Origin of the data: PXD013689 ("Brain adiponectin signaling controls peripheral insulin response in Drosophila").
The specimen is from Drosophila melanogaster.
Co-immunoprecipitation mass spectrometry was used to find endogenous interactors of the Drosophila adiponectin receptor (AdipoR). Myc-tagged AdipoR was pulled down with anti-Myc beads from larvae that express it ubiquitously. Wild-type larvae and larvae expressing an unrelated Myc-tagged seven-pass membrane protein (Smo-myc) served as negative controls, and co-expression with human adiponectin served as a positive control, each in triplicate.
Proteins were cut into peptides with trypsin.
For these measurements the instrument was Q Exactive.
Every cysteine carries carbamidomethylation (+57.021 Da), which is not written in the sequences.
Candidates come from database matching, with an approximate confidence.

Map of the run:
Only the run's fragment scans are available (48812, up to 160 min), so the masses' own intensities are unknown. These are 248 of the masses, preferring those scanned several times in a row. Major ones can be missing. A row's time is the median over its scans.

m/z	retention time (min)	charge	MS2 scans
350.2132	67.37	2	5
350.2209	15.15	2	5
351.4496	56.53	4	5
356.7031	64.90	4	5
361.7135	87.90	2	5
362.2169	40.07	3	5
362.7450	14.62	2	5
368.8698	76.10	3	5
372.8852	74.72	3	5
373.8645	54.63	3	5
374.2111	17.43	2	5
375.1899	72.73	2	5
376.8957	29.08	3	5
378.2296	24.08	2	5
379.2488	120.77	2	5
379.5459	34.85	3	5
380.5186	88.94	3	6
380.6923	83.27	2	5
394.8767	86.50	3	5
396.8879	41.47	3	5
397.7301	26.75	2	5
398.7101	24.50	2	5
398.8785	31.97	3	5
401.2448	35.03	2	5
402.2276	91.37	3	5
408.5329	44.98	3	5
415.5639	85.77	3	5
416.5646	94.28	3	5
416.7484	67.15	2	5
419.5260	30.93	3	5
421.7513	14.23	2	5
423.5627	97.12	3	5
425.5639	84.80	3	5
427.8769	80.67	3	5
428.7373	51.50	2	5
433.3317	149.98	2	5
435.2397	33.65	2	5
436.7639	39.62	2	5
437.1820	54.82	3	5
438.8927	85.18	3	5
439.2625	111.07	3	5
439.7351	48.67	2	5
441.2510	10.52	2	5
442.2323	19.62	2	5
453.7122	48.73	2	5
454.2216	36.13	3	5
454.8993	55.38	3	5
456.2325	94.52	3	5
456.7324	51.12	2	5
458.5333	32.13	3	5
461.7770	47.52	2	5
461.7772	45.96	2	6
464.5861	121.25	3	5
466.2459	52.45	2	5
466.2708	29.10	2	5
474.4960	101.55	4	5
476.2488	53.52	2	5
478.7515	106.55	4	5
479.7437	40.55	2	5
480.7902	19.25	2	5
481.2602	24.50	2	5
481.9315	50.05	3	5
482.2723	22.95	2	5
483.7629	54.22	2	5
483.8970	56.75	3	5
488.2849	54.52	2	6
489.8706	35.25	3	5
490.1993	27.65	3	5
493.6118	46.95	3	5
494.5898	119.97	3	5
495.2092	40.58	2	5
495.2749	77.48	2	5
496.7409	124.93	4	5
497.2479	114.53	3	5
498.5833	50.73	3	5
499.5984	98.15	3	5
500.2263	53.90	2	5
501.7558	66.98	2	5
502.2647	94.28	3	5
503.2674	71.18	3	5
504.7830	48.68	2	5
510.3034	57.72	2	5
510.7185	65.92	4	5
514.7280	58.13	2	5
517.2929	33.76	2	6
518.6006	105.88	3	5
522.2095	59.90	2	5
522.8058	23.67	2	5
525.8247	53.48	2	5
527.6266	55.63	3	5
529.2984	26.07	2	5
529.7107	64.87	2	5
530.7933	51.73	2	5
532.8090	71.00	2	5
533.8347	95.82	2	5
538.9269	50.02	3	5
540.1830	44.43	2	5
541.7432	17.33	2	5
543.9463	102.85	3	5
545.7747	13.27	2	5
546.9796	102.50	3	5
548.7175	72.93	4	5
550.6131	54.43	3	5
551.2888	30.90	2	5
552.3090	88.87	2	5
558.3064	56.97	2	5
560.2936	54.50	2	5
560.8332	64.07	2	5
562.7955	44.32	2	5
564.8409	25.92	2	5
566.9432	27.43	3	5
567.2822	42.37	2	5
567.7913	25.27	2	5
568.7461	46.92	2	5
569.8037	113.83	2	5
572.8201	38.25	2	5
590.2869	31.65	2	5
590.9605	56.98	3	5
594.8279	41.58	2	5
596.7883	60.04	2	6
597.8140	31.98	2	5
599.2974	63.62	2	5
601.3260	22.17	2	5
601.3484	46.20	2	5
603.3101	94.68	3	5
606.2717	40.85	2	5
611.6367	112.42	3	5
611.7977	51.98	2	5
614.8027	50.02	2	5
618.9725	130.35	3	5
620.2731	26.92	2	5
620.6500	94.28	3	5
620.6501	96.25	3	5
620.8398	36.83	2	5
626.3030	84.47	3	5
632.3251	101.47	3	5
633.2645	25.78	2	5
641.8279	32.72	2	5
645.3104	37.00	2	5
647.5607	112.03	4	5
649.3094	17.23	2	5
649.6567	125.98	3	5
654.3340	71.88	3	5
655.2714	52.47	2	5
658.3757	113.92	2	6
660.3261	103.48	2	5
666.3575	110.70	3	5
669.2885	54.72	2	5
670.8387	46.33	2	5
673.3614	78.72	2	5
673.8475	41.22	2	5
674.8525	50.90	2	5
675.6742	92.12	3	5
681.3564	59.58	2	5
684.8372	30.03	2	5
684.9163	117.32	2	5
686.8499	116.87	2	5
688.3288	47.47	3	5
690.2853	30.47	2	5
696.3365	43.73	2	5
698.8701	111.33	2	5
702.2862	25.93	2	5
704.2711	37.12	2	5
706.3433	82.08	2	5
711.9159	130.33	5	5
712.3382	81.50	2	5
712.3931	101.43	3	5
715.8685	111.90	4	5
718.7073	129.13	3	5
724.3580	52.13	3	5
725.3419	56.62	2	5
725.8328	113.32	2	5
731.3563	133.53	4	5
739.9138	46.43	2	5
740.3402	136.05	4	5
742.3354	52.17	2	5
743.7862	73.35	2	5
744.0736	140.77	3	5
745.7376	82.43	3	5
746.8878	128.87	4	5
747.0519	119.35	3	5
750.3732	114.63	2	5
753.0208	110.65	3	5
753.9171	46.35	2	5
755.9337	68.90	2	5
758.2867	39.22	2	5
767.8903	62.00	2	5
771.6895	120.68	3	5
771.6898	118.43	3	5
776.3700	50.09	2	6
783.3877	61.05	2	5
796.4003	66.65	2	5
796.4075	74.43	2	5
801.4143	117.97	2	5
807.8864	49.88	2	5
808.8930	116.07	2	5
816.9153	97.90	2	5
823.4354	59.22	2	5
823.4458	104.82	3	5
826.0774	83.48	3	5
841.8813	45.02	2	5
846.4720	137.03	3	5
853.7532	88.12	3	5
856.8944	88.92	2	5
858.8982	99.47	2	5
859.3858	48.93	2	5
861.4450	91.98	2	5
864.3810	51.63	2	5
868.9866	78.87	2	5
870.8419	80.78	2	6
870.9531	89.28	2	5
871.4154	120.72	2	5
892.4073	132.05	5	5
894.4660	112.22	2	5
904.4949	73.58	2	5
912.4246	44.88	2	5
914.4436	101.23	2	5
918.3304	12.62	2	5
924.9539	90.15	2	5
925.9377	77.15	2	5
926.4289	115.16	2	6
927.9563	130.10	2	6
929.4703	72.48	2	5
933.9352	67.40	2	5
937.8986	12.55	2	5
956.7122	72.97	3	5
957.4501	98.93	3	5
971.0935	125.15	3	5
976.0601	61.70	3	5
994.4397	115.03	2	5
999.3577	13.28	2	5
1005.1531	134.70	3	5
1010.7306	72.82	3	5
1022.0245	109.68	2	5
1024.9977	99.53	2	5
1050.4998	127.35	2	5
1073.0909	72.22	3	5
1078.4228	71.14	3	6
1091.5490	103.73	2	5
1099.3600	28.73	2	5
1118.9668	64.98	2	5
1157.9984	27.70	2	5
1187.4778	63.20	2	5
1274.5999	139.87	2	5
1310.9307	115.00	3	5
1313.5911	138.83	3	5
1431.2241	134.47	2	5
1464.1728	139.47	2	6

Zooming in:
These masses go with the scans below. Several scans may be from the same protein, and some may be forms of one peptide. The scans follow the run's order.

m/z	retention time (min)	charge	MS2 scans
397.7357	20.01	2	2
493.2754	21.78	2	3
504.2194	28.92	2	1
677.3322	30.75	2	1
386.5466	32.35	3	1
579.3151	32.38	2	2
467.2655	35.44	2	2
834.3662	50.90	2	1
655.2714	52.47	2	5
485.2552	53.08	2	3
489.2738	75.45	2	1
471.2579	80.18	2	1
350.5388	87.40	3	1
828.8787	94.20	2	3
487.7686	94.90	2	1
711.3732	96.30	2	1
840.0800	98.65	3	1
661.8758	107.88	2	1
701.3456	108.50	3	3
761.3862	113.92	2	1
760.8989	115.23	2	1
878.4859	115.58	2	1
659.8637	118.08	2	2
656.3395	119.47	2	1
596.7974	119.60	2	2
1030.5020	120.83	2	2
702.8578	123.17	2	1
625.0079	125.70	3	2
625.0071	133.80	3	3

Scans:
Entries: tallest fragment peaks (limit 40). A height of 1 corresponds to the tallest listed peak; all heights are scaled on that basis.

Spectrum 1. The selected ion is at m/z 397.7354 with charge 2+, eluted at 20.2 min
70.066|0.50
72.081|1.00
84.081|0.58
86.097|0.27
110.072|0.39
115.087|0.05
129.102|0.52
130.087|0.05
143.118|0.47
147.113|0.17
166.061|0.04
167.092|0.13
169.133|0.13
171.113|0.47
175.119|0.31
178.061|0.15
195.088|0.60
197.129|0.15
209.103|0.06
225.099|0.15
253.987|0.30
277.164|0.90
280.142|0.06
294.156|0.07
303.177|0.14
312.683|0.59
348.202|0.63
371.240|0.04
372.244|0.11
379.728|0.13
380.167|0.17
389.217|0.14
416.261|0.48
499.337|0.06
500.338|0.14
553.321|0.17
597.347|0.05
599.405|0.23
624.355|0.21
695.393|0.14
Assigned peaks: 175.119 y1; 303.177 y2; 416.261 y3; 553.321 y4; 277.164 y4++; 624.355 y5; 312.683 y5++; 695.393 y6; 348.202 y6++; 171.113 b2; 143.118 a2; 209.103 internal AH; 280.142 internal AAH; 72.081 immonium V; 86.097 immonium L/I; 110.072 immonium H
Proposed peptide: VAAHLQR (confident)
Source protein: Tropomodulin, isoform N (tmod, A0A0B4K6N4)

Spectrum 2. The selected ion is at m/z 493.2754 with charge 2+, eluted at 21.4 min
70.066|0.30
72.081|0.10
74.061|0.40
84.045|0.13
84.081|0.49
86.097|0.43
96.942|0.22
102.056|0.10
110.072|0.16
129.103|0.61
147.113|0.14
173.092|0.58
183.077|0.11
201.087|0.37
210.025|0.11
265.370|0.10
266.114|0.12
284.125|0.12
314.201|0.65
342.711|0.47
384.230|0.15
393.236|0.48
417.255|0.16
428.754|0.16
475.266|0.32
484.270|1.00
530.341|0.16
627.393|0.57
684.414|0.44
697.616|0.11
Assigned peaks: 147.113 y1; 417.255 y3; 530.341 y4; 627.393 y5; 314.201 y5++; 684.414 y6; 342.711 y6++; 393.236 y7++; 428.754 y8++; 201.087 b2; 129.103 y1-H2O; 384.230 y7-H2O++; 183.077 b2-H2O; 284.125 b3-H2O; 102.056 a1; 173.092 a2; 484.270 p-H2O++; 70.066 immonium P; 74.061 immonium T; 84.045 immonium E-H2O; 84.081 immonium K-NH3; 86.097 immonium L/I
Proposed peptide: EATGPLNRK (confident)
Source protein: Tropomodulin, isoform N (tmod, A0A0B4K6N4)

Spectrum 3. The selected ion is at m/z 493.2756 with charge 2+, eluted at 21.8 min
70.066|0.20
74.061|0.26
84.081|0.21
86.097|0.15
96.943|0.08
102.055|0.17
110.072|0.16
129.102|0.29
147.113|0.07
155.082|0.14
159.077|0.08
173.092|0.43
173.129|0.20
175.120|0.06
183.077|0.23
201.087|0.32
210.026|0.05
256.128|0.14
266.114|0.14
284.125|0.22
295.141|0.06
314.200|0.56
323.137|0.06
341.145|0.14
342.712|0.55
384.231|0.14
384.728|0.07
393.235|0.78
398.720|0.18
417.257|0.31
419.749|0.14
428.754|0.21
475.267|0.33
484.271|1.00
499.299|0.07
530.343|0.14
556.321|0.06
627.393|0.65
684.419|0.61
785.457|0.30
Same precursor as scan 2 and at about the same time. The peaks in common include that scan's y3, y4, y5, y5++, y6, y6++, y7++ and y8++.
Assigned peaks: 147.113 y1; 417.257 y3; 530.343 y4; 627.393 y5; 314.200 y5++; 684.419 y6; 342.712 y6++; 785.457 y7; 393.235 y7++; 428.754 y8++; 201.087 b2; 129.102 y1-H2O; 384.231 y7-H2O++; 419.749 y8-H2O++; 183.077 b2-H2O; 284.125 b3-H2O; 341.145 b4-H2O; 102.055 a1; 173.092 a2; 484.271 p-H2O++; 155.082 internal GP; 159.077 internal TG; 256.128 internal TGP; 70.066 immonium P; 74.061 immonium T; 84.081 immonium K-NH3; 86.097 immonium L/I
Proposed peptide: EATGPLNRK (confident)
Source protein: Tropomodulin, isoform N (tmod, A0A0B4K6N4)

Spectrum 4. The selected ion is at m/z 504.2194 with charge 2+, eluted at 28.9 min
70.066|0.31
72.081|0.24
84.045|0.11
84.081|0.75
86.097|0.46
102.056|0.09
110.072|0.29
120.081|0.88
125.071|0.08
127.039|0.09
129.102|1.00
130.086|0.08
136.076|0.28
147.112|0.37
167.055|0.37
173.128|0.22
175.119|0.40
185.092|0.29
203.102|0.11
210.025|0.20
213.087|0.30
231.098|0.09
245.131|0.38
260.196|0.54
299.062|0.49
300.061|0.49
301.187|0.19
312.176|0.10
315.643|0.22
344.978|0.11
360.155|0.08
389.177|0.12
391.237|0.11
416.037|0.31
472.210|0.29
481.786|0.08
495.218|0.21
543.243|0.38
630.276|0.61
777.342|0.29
Assigned peaks: 175.119 y1; 312.176 y2; 472.210 y3; 543.243 y4; 630.276 y5; 315.643 y5++; 777.342 y6; 389.177 y6++; 231.098 b2; 213.087 b2-H2O; 360.155 b3-H2O; 102.056 a1; 203.102 a2; 495.218 p-H2O++; 84.045 immonium E-H2O; 110.072 immonium H; 120.081 immonium F
Proposed peptide: ETFSACHR (fairly confident)
Source protein: 6-pyruvoyl tetrahydrobiopterin synthase (pr, P48611)

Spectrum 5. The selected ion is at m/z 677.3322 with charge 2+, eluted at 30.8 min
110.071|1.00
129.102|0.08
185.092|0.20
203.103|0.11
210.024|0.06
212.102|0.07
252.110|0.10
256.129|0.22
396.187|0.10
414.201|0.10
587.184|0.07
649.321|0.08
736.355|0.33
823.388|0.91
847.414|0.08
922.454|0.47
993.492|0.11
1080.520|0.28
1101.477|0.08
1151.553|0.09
Assigned peaks: 649.321 y6; 736.355 y7; 823.388 y8; 922.454 y9; 993.492 y10; 1080.520 y11; 1151.553 y12; 203.103 b2; 185.092 b2-H2O; 256.129 b3-H2O; 414.201 b5-H2O
Proposed peptide: TTASAVSSTSASQR (confident)
Source protein: Microtubule-associated protein futsch (futsch, Q9W596)

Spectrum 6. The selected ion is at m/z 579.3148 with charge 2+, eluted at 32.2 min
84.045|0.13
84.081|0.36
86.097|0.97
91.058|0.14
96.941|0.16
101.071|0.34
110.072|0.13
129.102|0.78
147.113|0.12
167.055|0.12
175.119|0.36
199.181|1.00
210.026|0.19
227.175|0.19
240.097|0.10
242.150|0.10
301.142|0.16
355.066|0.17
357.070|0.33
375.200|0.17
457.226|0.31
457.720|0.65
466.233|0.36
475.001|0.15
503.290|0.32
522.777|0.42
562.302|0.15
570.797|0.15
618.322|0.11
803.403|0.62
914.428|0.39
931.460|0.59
Assigned peaks: 175.119 y1; 375.200 y3; 503.290 y4; 618.322 y5; 803.403 y7; 931.460 y8; 466.233 y8++; 522.777 y9++; 227.175 b2; 914.428 y8-NH3; 457.226 y8-H2O++; 457.720 y8-NH3++; 199.181 a2; 570.797 p-NH3++; 242.150 internal LQ; 84.045 immonium E-H2O; 84.081 immonium K-NH3; 86.097 immonium L/I; 101.071 immonium Q
Proposed peptide: LLQNADKAER (confident)
Source protein: Nucleolar GTP-binding protein 1 (Non1, Q9V411)

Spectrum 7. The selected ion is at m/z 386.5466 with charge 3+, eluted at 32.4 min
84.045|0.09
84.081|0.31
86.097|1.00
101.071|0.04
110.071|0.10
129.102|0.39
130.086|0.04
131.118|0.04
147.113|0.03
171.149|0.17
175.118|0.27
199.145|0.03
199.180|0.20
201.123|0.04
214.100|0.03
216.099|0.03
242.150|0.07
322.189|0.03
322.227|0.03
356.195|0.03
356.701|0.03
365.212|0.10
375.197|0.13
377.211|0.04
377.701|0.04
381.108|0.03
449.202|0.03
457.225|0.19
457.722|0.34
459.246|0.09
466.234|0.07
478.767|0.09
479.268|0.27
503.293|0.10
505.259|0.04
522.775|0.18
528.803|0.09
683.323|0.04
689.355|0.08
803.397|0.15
The same neutral mass as scan 6, in a different charge state and at about the same time. The peaks in common include scan 6's y1, y3, y4, y7, y8++ and y9++.
Assigned peaks: 175.118 y1; 375.197 y3; 503.293 y4; 689.355 y6; 803.397 y7; 466.234 y8++; 522.775 y9++; 457.225 y8-H2O++; 457.722 y8-NH3++; 199.180 a2; 242.150 internal LQ; 84.045 immonium E-H2O; 84.081 immonium K-NH3; 86.097 immonium L/I; 101.071 immonium Q
Proposed peptide: LLQNADKAER (confident)
Source protein: Nucleolar GTP-binding protein 1 (Non1, Q9V411)

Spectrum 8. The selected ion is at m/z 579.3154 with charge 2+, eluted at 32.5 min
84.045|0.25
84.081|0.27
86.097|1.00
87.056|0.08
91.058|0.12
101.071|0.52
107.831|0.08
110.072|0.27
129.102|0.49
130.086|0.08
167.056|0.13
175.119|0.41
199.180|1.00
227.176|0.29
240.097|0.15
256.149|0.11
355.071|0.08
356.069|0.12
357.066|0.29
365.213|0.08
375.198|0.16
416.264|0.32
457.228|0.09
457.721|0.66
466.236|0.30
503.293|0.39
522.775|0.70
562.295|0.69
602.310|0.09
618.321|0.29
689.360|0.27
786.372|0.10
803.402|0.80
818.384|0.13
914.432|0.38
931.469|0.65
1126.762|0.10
Same precursor as scan 6 and at about the same time. The peaks in common include that scan's y1, y3, y4, y5, y7, y8, y8++ and y9++.
Assigned peaks: 175.119 y1; 375.198 y3; 503.293 y4; 618.321 y5; 689.360 y6; 803.402 y7; 931.469 y8; 466.236 y8++; 522.775 y9++; 227.176 b2; 786.372 y7-NH3; 914.432 y8-NH3; 457.228 y8-H2O++; 457.721 y8-NH3++; 199.180 a2; 84.045 immonium E-H2O; 84.081 immonium K-NH3; 86.097 immonium L/I; 87.056 immonium N; 101.071 immonium Q
Proposed peptide: LLQNADKAER (confident)
Source protein: Nucleolar GTP-binding protein 1 (Non1, Q9V411)

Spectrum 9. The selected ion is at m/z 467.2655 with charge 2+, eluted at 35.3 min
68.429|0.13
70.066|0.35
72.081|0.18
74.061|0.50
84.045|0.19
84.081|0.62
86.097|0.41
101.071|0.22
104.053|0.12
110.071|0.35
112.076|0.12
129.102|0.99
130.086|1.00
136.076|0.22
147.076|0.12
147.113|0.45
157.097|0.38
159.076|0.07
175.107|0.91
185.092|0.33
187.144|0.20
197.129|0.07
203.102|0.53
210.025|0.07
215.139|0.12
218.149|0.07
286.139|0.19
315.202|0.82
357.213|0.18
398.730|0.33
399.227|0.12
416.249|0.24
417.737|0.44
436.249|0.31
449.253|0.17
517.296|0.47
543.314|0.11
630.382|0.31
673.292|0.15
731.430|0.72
Assigned peaks: 147.113 y1; 218.149 y2; 315.202 y3; 416.249 y4; 517.296 y5; 630.382 y6; 731.430 y7; 203.102 b2; 129.102 y1-H2O; 130.086 y1-NH3; 357.213 y7-H2O++; 185.092 b2-H2O; 286.139 b3-H2O; 399.227 b4-H2O; 74.061 a1; 175.107 a2; 187.144 internal TL-CO; 197.129 internal TL-H2O; 215.139 internal TL; 70.066 immonium P; 84.081 immonium K-NH3; 86.097 immonium L/I
Proposed peptide: TTTLTTPAK (confident)
Source protein: Tropomodulin, isoform N (tmod, A0A0B4K6N4)

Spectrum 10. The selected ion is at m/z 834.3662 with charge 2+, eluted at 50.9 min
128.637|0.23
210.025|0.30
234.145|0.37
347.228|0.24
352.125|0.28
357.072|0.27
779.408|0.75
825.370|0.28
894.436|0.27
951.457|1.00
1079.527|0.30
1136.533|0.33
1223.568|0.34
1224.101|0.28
Assigned peaks: 234.145 y2; 347.228 y3; 779.408 y9; 894.436 y10; 951.457 y11; 1079.527 y12; 1136.533 y13; 1223.568 y14; 825.370 p-H2O++
Proposed peptide: EGGGSGSGQGDGGGGGFISK (fairly confident)
Source protein: DnaJ homolog l(2)tid, mitochondrial (l(2)tid, Q27237)

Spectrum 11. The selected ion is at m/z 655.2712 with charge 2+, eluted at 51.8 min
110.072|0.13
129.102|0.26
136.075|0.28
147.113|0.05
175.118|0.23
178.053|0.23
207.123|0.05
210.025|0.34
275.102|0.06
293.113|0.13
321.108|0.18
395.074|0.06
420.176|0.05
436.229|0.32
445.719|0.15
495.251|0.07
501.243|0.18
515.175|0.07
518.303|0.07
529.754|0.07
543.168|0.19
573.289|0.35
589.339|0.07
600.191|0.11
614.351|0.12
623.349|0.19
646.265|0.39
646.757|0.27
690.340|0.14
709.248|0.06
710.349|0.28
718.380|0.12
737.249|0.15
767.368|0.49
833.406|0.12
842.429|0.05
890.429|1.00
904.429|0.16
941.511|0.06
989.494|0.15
Assigned peaks: none
Proposed peptide: no reliable match

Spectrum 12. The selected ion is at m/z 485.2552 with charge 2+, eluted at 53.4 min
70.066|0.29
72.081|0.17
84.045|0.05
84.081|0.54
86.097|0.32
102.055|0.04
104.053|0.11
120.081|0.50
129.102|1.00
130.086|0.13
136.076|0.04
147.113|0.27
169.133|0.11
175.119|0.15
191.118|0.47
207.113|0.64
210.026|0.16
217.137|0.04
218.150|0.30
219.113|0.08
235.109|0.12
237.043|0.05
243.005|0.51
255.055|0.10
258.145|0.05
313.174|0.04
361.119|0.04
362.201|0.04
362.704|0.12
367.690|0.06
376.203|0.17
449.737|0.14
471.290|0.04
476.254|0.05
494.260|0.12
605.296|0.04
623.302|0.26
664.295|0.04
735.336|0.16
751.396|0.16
Assigned peaks: 147.113 y1; 218.150 y2; 494.260 y4; 623.302 y5; 751.396 y6; 376.203 y6++; 449.737 y7++; 219.113 b2; 476.254 b4; 129.102 y1-H2O; 130.086 y1-NH3; 605.296 y5-H2O; 367.690 y6-NH3++; 735.336 b6-NH3; 191.118 a2; 84.045 immonium E-H2O; 84.081 immonium K-NH3; 102.055 immonium E; 120.081 immonium F
Proposed peptide: AFKEFEAK (confident)
Source protein: V-type proton ATPase subunit G (Vha13, Q9XZH6)

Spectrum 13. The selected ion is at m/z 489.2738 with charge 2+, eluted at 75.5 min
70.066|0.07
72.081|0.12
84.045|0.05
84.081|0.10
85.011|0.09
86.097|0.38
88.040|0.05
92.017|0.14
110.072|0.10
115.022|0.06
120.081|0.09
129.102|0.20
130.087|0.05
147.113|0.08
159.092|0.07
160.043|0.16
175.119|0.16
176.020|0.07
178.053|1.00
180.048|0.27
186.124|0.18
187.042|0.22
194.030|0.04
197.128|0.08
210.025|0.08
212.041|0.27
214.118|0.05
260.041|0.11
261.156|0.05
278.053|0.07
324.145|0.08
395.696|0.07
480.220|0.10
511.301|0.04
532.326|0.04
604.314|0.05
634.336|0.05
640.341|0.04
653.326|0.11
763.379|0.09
Assigned peaks: 147.113 y1; 261.156 y2; 511.301 y4; 640.341 y5; 604.314 b5; 129.102 y1-H2O; 130.087 y1-NH3; 84.045 a1; 197.128 a2; 84.081 immonium K-NH3; 86.097 immonium L/I; 110.072 immonium H
Proposed peptide: [Gln->pyro-Glu]-QLIEHINK (confident)
Source protein: Tropomodulin, isoform N (tmod, A0A0B4K6N4)

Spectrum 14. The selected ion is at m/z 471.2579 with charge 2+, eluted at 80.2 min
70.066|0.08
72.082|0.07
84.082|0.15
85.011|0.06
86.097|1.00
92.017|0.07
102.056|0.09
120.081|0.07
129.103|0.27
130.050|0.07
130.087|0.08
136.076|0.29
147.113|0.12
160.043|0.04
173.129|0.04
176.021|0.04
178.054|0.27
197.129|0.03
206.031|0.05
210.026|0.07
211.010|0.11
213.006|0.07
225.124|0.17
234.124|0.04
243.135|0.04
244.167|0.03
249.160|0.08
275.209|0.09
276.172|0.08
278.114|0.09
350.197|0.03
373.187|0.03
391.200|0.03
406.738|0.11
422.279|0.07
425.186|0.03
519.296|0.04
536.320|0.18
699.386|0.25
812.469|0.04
Assigned peaks: 147.113 y1; 275.209 y2; 422.279 y3; 536.320 y4; 699.386 y5; 350.197 y5++; 812.469 y6; 406.738 y6++; 130.050 b1; 243.135 b2; 129.103 y1-H2O; 130.087 y1-NH3; 519.296 y4-NH3; 225.124 b2-H2O; 102.056 a1; 276.172 internal FK; 278.114 internal YN; 391.200 internal LYN; 425.186 internal YNF; 84.082 immonium K-NH3; 86.097 immonium L/I; 120.081 immonium F; 136.076 immonium Y
Proposed peptide: [Acetyl]-SLYNFKK (confident)
Source protein: Nucleolar GTP-binding protein 1 (Non1, Q9V411)

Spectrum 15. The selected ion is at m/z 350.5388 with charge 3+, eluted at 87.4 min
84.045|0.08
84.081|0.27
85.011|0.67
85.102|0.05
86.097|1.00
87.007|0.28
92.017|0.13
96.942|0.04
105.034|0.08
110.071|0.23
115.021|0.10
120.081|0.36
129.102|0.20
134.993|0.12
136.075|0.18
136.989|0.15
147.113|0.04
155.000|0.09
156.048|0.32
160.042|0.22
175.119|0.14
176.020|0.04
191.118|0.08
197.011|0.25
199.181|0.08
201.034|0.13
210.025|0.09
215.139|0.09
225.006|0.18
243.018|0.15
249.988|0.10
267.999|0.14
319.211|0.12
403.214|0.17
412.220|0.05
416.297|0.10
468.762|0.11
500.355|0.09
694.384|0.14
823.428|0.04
Assigned peaks: 175.119 y1; 416.297 y3; 694.384 y5; 823.428 y6; 412.220 y6++; 468.762 y7++; 403.214 y6-H2O++; 199.181 a2; 84.045 immonium E-H2O; 84.081 immonium K-NH3; 86.097 immonium L/I; 136.075 immonium Y
Proposed peptide: LLEDYLKR (confident)
Source protein: Glycylpeptide N-tetradecanoyltransferase (Nmt, O61613)

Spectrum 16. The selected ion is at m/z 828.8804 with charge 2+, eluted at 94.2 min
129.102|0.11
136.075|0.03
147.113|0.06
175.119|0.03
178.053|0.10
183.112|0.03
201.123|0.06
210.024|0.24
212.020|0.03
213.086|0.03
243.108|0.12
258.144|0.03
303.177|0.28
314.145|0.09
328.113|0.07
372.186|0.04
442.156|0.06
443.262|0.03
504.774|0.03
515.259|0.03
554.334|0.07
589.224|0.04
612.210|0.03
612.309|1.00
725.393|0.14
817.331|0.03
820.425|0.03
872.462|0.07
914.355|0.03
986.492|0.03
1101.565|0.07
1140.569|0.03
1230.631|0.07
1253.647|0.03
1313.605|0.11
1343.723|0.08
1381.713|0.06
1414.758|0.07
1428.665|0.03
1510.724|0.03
Assigned peaks: 175.119 y1; 303.177 y2; 515.259 y4; 612.309 y5; 725.393 y6; 872.462 y7; 1313.605 y11; 914.355 b8-H2O; 201.123 a2; 213.086 internal DP; 328.113 internal DPD; 442.156 internal PDDN; 589.224 internal PDDNF
Proposed peptide: EVDPDDNFLPPDQR (confident)
Source protein: Tropomodulin, isoform N (tmod, A0A0B4K6N4)

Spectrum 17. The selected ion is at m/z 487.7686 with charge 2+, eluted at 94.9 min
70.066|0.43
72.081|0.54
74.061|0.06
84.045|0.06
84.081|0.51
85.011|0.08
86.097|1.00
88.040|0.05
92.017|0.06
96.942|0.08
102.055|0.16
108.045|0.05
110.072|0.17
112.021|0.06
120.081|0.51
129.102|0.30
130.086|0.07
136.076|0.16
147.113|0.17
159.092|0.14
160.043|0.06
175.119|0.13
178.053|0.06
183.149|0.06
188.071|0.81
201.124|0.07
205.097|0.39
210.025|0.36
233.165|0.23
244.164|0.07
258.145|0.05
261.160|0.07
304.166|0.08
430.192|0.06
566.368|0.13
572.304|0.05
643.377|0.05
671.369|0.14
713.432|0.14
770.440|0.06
Assigned peaks: 205.097 y1; 304.166 y2; 572.304 b6; 671.369 b7; 770.440 b8; 643.377 a7; 72.081 immonium V; 84.081 immonium K-NH3; 86.097 immonium L/I; 88.040 immonium D; 159.092 immonium W
Proposed peptide: KISDGAVVW (fairly confident)
Source protein: Rhythmically expressed gene 2 protein (Reg-2, Q94915)

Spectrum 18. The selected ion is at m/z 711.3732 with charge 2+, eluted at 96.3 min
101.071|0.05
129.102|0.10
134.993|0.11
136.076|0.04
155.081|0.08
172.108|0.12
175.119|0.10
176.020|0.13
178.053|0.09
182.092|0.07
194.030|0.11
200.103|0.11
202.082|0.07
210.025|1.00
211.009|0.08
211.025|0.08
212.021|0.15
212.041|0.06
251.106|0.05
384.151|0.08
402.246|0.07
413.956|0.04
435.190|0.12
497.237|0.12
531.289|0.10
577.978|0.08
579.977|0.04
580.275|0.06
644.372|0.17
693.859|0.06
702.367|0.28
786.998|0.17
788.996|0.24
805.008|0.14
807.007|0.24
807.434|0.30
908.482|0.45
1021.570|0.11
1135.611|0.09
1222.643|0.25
Assigned peaks: 175.119 y1; 402.246 y3; 531.289 y4; 644.372 y5; 807.434 y6; 908.482 y7; 1021.570 y8; 1135.611 y9; 1222.643 y10; 200.103 b2; 182.092 b2-H2O; 384.151 b4-NH3; 497.237 b5-NH3; 101.071 a1; 172.108 a2; 702.367 p-H2O++; 202.082 internal SN; 136.076 immonium Y
Proposed peptide: QASNLTYLEQVR (confident)
Source protein: Nucleolar GTP-binding protein 1 (Non1, Q9V411)

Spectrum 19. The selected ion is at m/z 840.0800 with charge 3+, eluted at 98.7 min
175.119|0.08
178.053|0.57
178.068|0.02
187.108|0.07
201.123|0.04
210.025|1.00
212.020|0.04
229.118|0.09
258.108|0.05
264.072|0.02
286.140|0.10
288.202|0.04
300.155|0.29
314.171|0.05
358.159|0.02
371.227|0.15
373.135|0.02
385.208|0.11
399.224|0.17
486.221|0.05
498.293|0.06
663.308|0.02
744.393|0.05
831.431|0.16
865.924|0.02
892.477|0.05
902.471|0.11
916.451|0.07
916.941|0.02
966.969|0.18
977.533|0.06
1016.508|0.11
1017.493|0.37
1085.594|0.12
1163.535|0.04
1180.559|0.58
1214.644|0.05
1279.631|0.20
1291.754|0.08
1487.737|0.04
Assigned peaks: 175.119 y1; 288.202 y2; 1085.594 y9; 1214.644 y10; 1487.737 y12; 744.393 y12++; 865.924 y14++; 916.451 y15++; 966.969 y16++; 1016.508 y17++; 229.118 b2; 358.159 b3; 486.221 b4; 1163.535 b20-NH3++; 201.123 a2
Proposed peptide: LDEQVTTNECIEPNKEISEIR with an M+1 precursor (confident)
Source protein: Glycylpeptide N-tetradecanoyltransferase (Nmt, O61613)

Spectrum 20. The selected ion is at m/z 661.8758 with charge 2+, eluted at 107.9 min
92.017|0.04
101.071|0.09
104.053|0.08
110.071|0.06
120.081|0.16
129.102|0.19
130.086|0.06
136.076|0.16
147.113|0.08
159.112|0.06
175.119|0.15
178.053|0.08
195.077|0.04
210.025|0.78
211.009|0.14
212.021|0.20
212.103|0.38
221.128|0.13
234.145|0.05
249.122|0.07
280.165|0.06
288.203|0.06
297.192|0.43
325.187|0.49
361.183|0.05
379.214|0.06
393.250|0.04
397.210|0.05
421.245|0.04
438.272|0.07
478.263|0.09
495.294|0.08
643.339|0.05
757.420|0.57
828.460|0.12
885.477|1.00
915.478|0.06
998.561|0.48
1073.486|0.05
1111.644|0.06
Assigned peaks: 147.113 y1; 885.477 y8; 998.561 y9; 1111.644 y10; 212.103 b2; 325.187 b3; 438.272 b4; 129.102 y1-H2O; 130.086 y1-NH3; 195.077 b2-NH3; 421.245 b4-NH3; 297.192 a3; 101.071 immonium Q
Proposed peptide: NPLLVAQQQSPK (fairly confident)
Source protein: Daxx-like protein (Daxx, Q9VMD0)

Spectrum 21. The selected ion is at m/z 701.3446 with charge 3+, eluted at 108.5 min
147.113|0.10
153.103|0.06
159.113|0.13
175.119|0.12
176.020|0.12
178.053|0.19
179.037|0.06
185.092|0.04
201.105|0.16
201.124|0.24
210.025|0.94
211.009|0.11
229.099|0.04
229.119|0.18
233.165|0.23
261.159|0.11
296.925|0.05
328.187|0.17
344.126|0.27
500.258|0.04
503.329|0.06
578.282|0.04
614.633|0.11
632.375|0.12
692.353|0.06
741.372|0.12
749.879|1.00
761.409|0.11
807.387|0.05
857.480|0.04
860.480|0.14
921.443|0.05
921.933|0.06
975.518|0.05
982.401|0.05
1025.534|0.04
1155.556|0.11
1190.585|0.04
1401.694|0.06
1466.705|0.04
Assigned peaks: 175.119 y1; 503.329 y4; 632.375 y5; 761.409 y6; 860.480 y7; 975.518 y8; 1190.585 y10; 1401.694 y12; 749.879 y13++; 807.387 y14++; 921.443 y16++; 261.159 b2; 692.353 y12-H2O++; 741.372 y13-NH3++; 233.165 a2; 201.105 internal PM-CO; 201.124 internal SI; 229.099 internal PM; 229.119 internal VE; 344.126 internal PMD
Proposed peptide: LFPMDPPNNTDVEESIKR (confident)
Source protein: Tropomodulin, isoform N (tmod, A0A0B4K6N4)

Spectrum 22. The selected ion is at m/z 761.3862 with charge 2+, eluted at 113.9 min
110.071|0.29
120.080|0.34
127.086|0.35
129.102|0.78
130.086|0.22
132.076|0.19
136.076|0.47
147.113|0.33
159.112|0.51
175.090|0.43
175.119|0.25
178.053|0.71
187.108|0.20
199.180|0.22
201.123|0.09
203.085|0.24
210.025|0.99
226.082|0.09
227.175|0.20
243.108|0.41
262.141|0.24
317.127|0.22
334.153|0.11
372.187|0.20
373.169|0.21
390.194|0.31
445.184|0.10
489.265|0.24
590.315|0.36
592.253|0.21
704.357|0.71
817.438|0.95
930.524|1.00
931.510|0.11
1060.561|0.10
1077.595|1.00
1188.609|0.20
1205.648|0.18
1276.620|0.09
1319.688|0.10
Assigned peaks: 147.113 y1; 262.141 y2; 390.194 y3; 489.265 y4; 590.315 y5; 704.357 y6; 817.438 y7; 930.524 y8; 1077.595 y9; 1205.648 y10; 1319.688 y11; 203.085 b2; 317.127 b3; 445.184 b4; 592.253 b5; 129.102 y1-H2O; 130.086 y1-NH3; 372.187 y3-H2O; 373.169 y3-NH3; 1060.561 y9-NH3; 175.090 a2; 199.180 internal LL-CO; 201.123 internal TV; 227.175 internal LL; 243.108 internal NQ; 120.080 immonium F
Proposed peptide: AMNQFLLNTVQDK (fairly confident)
Source protein: Interferon-related developmental regulator 1 (Ifrd1, Q9VQI5)

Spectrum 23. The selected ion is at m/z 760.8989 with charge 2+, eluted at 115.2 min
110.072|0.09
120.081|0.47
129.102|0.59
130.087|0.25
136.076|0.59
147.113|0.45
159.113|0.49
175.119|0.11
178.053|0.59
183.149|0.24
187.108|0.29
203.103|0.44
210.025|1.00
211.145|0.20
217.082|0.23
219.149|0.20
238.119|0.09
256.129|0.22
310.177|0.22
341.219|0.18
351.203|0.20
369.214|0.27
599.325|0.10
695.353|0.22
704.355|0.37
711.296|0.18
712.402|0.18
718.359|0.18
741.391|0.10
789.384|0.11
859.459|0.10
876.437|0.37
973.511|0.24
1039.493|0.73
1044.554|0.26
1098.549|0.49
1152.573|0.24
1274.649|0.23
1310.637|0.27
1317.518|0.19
Assigned peaks: 147.113 y1; 718.359 y6; 789.384 y7; 876.437 y8; 1039.493 y9; 1152.573 y10; 1310.637 y12; 704.355 y13++; 211.145 b2; 369.214 b4; 129.102 y1-H2O; 130.087 y1-NH3; 695.353 y13-H2O++; 351.203 b4-H2O; 183.149 a2; 341.219 a4; 238.119 internal PGT-H2O; 256.129 internal PGT; 136.076 immonium Y
Proposed peptide: LPGTIYSAAEEIEK (confident)
Source protein: Hydroxysteroid dehydrogenase-like protein 2 (Hsdl2, Q9VB10)

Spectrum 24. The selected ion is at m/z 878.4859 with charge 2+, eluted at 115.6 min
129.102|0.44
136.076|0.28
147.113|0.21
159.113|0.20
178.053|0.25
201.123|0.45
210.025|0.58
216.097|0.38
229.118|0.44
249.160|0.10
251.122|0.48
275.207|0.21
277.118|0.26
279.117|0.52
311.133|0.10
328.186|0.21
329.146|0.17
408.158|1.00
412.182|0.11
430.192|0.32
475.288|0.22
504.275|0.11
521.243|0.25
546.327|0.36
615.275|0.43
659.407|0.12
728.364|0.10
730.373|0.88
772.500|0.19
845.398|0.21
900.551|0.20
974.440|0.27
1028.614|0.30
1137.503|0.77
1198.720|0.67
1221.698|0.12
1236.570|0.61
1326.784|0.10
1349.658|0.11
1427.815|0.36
Assigned peaks: 147.113 y1; 275.207 y2; 475.288 y4; 546.327 y5; 659.407 y6; 772.500 y7; 900.551 y8; 1028.614 y9; 1198.720 y11; 1326.784 y12; 1427.815 y13; 329.146 b3; 430.192 b4; 615.275 b6; 728.364 b7; 129.102 y1-H2O; 311.133 b3-H2O; 412.182 b4-H2O
Proposed peptide: [Acetyl]-ASQTQGIQQLLAAEKK (confident)
Source protein: V-type proton ATPase subunit G (Vha13, Q9XZH6)
Likely co-fragmented peptide: MFEIVYEDPETQQK (2+, m/z 878.91): 279.117 b2; 408.158 b3; 504.275 y4; 521.243 b4; 730.373 y6; 845.398 y7; 974.440 y8; 1137.503 y9; 1236.570 y10; 1349.658 y11

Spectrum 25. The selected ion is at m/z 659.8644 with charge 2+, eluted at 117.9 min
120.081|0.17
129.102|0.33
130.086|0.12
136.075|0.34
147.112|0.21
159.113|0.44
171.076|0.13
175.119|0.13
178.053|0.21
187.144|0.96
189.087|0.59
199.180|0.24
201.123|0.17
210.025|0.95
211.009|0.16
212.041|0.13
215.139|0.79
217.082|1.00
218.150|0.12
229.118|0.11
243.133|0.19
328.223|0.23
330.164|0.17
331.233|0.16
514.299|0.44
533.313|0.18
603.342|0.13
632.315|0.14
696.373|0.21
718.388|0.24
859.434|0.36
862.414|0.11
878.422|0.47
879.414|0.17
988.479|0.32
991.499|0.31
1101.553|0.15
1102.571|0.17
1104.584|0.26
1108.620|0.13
Assigned peaks: 147.112 y1; 514.299 y5; 718.388 y7; 878.422 y8; 991.499 y9; 1104.584 y10; 215.139 b2; 328.223 b3; 129.102 y1-H2O; 130.086 y1-NH3; 187.144 a2; 120.081 immonium F
Proposed peptide: TIIICGFPNVGK (confident)
Source protein: Nucleolar GTP-binding protein 1 (Non1, Q9V411)
Likely co-fragmented peptide: SEIEYYAMLAK (2+, m/z 659.32): 217.082 b2; 218.150 y2; 330.164 b3; 331.233 y3; 533.313 y5; 696.373 y6; 859.434 y7; 988.479 y8

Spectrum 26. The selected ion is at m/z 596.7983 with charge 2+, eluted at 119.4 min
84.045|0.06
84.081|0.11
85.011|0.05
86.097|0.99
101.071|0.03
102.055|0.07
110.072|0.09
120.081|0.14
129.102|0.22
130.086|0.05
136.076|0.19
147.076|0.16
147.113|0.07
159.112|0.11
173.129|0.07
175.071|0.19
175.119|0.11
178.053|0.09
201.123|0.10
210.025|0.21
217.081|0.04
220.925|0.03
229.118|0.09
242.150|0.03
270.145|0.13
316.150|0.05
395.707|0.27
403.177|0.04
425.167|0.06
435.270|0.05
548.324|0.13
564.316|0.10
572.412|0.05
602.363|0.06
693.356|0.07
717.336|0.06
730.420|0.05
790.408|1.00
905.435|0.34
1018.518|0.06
Assigned peaks: 175.119 y1; 435.270 y3; 564.316 y4; 693.356 y5; 790.408 y6; 395.707 y6++; 905.435 y7; 1018.518 y8; 175.071 b2; 403.177 b4; 270.145 b3-H2O; 147.076 a2; 173.129 internal SI-CO; 201.123 internal SI; 229.118 internal ID; 316.150 internal SID; 84.045 immonium E-H2O; 86.097 immonium L/I; 102.055 immonium E; 120.081 immonium F
Proposed peptide: SSIDPEELFR (confident)
Source protein: DnaJ homolog l(2)tid, mitochondrial (l(2)tid, Q27237)

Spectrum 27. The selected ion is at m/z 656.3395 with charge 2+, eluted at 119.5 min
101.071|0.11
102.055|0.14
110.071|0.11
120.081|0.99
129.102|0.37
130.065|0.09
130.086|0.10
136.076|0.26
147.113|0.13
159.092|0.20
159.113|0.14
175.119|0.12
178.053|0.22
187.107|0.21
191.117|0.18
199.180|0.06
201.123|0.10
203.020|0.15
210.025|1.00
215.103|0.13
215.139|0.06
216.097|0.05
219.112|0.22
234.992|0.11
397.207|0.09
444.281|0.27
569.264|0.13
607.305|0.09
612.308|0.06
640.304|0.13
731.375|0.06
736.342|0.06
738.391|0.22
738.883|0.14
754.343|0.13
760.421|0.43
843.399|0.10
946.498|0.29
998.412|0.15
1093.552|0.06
Assigned peaks: 147.113 y1; 444.281 y4; 760.421 y7; 946.498 y8; 219.112 b2; 129.102 y1-H2O; 130.086 y1-NH3; 191.117 a2; 101.071 immonium Q; 120.081 immonium F; 159.092 immonium W
Proposed peptide: FAFWSTQPVTK (confident)
Source protein: Glycylpeptide N-tetradecanoyltransferase (Nmt, O61613)

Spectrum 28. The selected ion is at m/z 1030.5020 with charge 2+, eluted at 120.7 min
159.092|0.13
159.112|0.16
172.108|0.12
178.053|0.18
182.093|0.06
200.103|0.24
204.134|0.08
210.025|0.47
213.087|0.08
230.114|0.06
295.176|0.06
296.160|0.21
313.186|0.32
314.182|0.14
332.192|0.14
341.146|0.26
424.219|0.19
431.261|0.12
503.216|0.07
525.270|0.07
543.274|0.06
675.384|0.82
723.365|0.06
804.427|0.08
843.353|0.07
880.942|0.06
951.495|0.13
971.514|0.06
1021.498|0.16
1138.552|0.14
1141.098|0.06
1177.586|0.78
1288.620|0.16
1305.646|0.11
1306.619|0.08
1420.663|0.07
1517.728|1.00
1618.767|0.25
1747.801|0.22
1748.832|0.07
Assigned peaks: 204.134 y2; 332.192 y3; 431.261 y4; 675.384 y6; 804.427 y7; 951.495 y8; 1177.586 y10; 1305.646 y11; 1420.663 y12; 1517.728 y13; 1618.767 y14; 1747.801 y15; 200.103 b2; 313.186 b3; 543.274 b5; 314.182 y3-H2O; 1288.620 y11-NH3; 182.093 b2-H2O; 295.176 b3-H2O; 296.160 b3-NH3; 424.219 b4-H2O; 525.270 b5-H2O; 172.108 a2; 1021.498 p-H2O++; 213.087 internal PD; 341.146 internal PDQ; 503.216 internal PEFE
Proposed peptide: QAIETPDQPEFEPFVQGK (confident)
Source protein: Tropomodulin, isoform N (tmod, A0A0B4K6N4)

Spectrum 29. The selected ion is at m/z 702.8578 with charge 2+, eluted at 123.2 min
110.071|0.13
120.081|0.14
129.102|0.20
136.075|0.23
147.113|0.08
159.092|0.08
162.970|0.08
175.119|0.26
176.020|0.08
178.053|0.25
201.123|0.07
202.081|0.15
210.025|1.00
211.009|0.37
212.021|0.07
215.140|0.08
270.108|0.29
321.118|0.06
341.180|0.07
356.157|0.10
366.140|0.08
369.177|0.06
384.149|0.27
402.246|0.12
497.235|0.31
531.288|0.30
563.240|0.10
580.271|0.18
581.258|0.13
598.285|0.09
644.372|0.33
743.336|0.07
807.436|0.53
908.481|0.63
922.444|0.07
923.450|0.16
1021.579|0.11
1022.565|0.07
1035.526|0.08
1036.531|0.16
Relative to scan 18, the neutral mass is about 17.03 Da lighter. The peaks in common include scan 18's y1, y3, y4, y5, y6 and y7.
Assigned peaks: 175.119 y1; 402.246 y3; 531.288 y4; 644.372 y5; 807.436 y6; 908.481 y7; 270.108 b3; 384.149 b4; 497.235 b5; 598.285 b6; 366.140 b4-H2O; 580.271 b6-H2O; 581.258 b6-NH3; 743.336 b7-H2O; 356.157 a4; 202.081 internal SN; 215.140 internal LT; 136.075 immonium Y
Proposed peptide: [Gln->pyro-Glu]-QASNLTYLEQVR (confident)
Source protein: Nucleolar GTP-binding protein 1 (Non1, Q9V411)

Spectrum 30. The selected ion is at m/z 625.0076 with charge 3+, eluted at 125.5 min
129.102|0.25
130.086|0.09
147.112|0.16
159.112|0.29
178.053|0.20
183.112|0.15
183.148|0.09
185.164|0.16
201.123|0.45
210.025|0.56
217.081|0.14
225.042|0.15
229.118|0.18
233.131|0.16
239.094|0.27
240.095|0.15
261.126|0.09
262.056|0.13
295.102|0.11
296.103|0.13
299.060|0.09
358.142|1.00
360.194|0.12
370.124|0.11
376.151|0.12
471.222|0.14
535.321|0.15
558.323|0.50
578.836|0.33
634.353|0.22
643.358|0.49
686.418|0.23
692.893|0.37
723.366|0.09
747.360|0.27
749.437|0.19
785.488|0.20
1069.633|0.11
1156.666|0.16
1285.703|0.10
Assigned peaks: 147.112 y1; 1156.666 y10; 578.836 y10++; 1285.703 y11; 643.358 y11++; 129.102 y1-H2O; 130.086 y1-NH3; 634.353 y11-H2O++
Proposed peptide: LGGGSTNEDTILSPRQVK with an M+1 precursor (tentative); or LM[Oxidation]DLALKLERQYAHR (doubtful)
Source protein: RH63657p (Dmel\CG14868, Q9VF72), if the peptide is right

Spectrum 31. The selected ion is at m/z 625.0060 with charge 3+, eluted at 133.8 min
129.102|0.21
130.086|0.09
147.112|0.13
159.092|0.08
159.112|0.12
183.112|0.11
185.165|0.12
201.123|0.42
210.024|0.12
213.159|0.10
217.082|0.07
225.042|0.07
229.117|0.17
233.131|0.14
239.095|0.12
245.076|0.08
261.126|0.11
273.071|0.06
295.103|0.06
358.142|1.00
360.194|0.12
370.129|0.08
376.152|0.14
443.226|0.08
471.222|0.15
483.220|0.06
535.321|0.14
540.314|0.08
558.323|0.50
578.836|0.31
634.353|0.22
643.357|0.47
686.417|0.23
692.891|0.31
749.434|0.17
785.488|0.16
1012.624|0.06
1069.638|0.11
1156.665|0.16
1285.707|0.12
Assigned peaks: 147.112 y1; 1156.665 y10; 578.836 y10++; 1285.707 y11; 643.357 y11++; 129.102 y1-H2O; 130.086 y1-NH3; 634.353 y11-H2O++
Proposed peptide: LGGGSTNEDTILSPRQVK with an M+1 precursor (tentative)
Source protein: RH63657p (Dmel\CG14868, Q9VF72), if the peptide is right

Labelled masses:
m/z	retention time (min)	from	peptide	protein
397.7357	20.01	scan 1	VAAHLQR	tmod
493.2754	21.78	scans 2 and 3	EATGPLNRK	tmod
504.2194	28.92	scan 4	ETFSACHR	pr
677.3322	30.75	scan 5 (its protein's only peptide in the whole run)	TTASAVSSTSASQR	futsch (rests on one peptide)
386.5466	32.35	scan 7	LLQNADKAER	Non1
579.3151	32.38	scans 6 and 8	LLQNADKAER	Non1
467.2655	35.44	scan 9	TTTLTTPAK	tmod
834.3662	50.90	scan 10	EGGGSGSGQGDGGGGGFISK	l(2)tid
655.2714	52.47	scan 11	unknown	-
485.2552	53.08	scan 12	AFKEFEAK	Vha13
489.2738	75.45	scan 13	[Gln->pyro-Glu]-QLIEHINK	tmod
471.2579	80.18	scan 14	[Acetyl]-SLYNFKK	Non1
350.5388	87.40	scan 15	LLEDYLKR	Nmt
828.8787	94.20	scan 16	EVDPDDNFLPPDQR	tmod
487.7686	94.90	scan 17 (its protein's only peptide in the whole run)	KISDGAVVW	Reg-2 (rests on one peptide)
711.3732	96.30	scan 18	QASNLTYLEQVR	Non1
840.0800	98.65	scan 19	LDEQVTTNECIEPNKEISEIR with an M+1 precursor	Nmt
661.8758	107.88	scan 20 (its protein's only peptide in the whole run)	NPLLVAQQQSPK	Daxx (rests on one peptide)
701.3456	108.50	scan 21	LFPMDPPNNTDVEESIKR	tmod
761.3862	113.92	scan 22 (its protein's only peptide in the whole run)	AMNQFLLNTVQDK	Ifrd1 (rests on one peptide)
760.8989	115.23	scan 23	LPGTIYSAAEEIEK	Hsdl2
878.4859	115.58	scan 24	[Acetyl]-ASQTQGIQQLLAAEKK	Vha13
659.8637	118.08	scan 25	TIIICGFPNVGK	Non1
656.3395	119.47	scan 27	FAFWSTQPVTK	Nmt
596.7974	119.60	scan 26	SSIDPEELFR	l(2)tid
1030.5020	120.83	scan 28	QAIETPDQPEFEPFVQGK	tmod
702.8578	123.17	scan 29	[Gln->pyro-Glu]-QASNLTYLEQVR	Non1
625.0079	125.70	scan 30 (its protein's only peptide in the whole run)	LGGGSTNEDTILSPRQVK with an M+1 precursor (uncertain)	RH63657p (Q9VF72), if the peptide is right (rests on one peptide)
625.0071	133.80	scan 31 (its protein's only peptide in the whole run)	LGGGSTNEDTILSPRQVK with an M+1 precursor (uncertain)	RH63657p (Q9VF72), if the peptide is right (rests on one peptide)

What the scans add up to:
- Scans 1, 2, 3, 9, 13, 16, 21 and 28: 7 peptides of Tropomodulin, isoform N (tmod, A0A0B4K6N4). These scans cover residues 81-89, 121-134, 142-176, 262-279 and 419-425 of its 567 residues.
- Scans 6, 7, 8, 14, 18, 25 and 29: 4 peptides of Nucleolar GTP-binding protein 1 (Non1, Q9V411). These scans cover residues 2-8, 144-155, 170-181 and 386-395 of its 652 residues.
- Scans 10 and 26: 2 peptides of DnaJ homolog l(2)tid, mitochondrial (l(2)tid, Q27237). These scans cover residues 164-173 and 495-514 of its 520 residues.
- Scans 12 and 24: 2 peptides of V-type proton ATPase subunit G (Vha13, Q9XZH6). These scans cover residues 2-17 and 54-61 of its 117 residues.
- Scans 15, 19 and 27: 3 peptides of Glycylpeptide N-tetradecanoyltransferase (Nmt, O61613). These scans cover residues 91-122 and 328-335 of its 472 residues.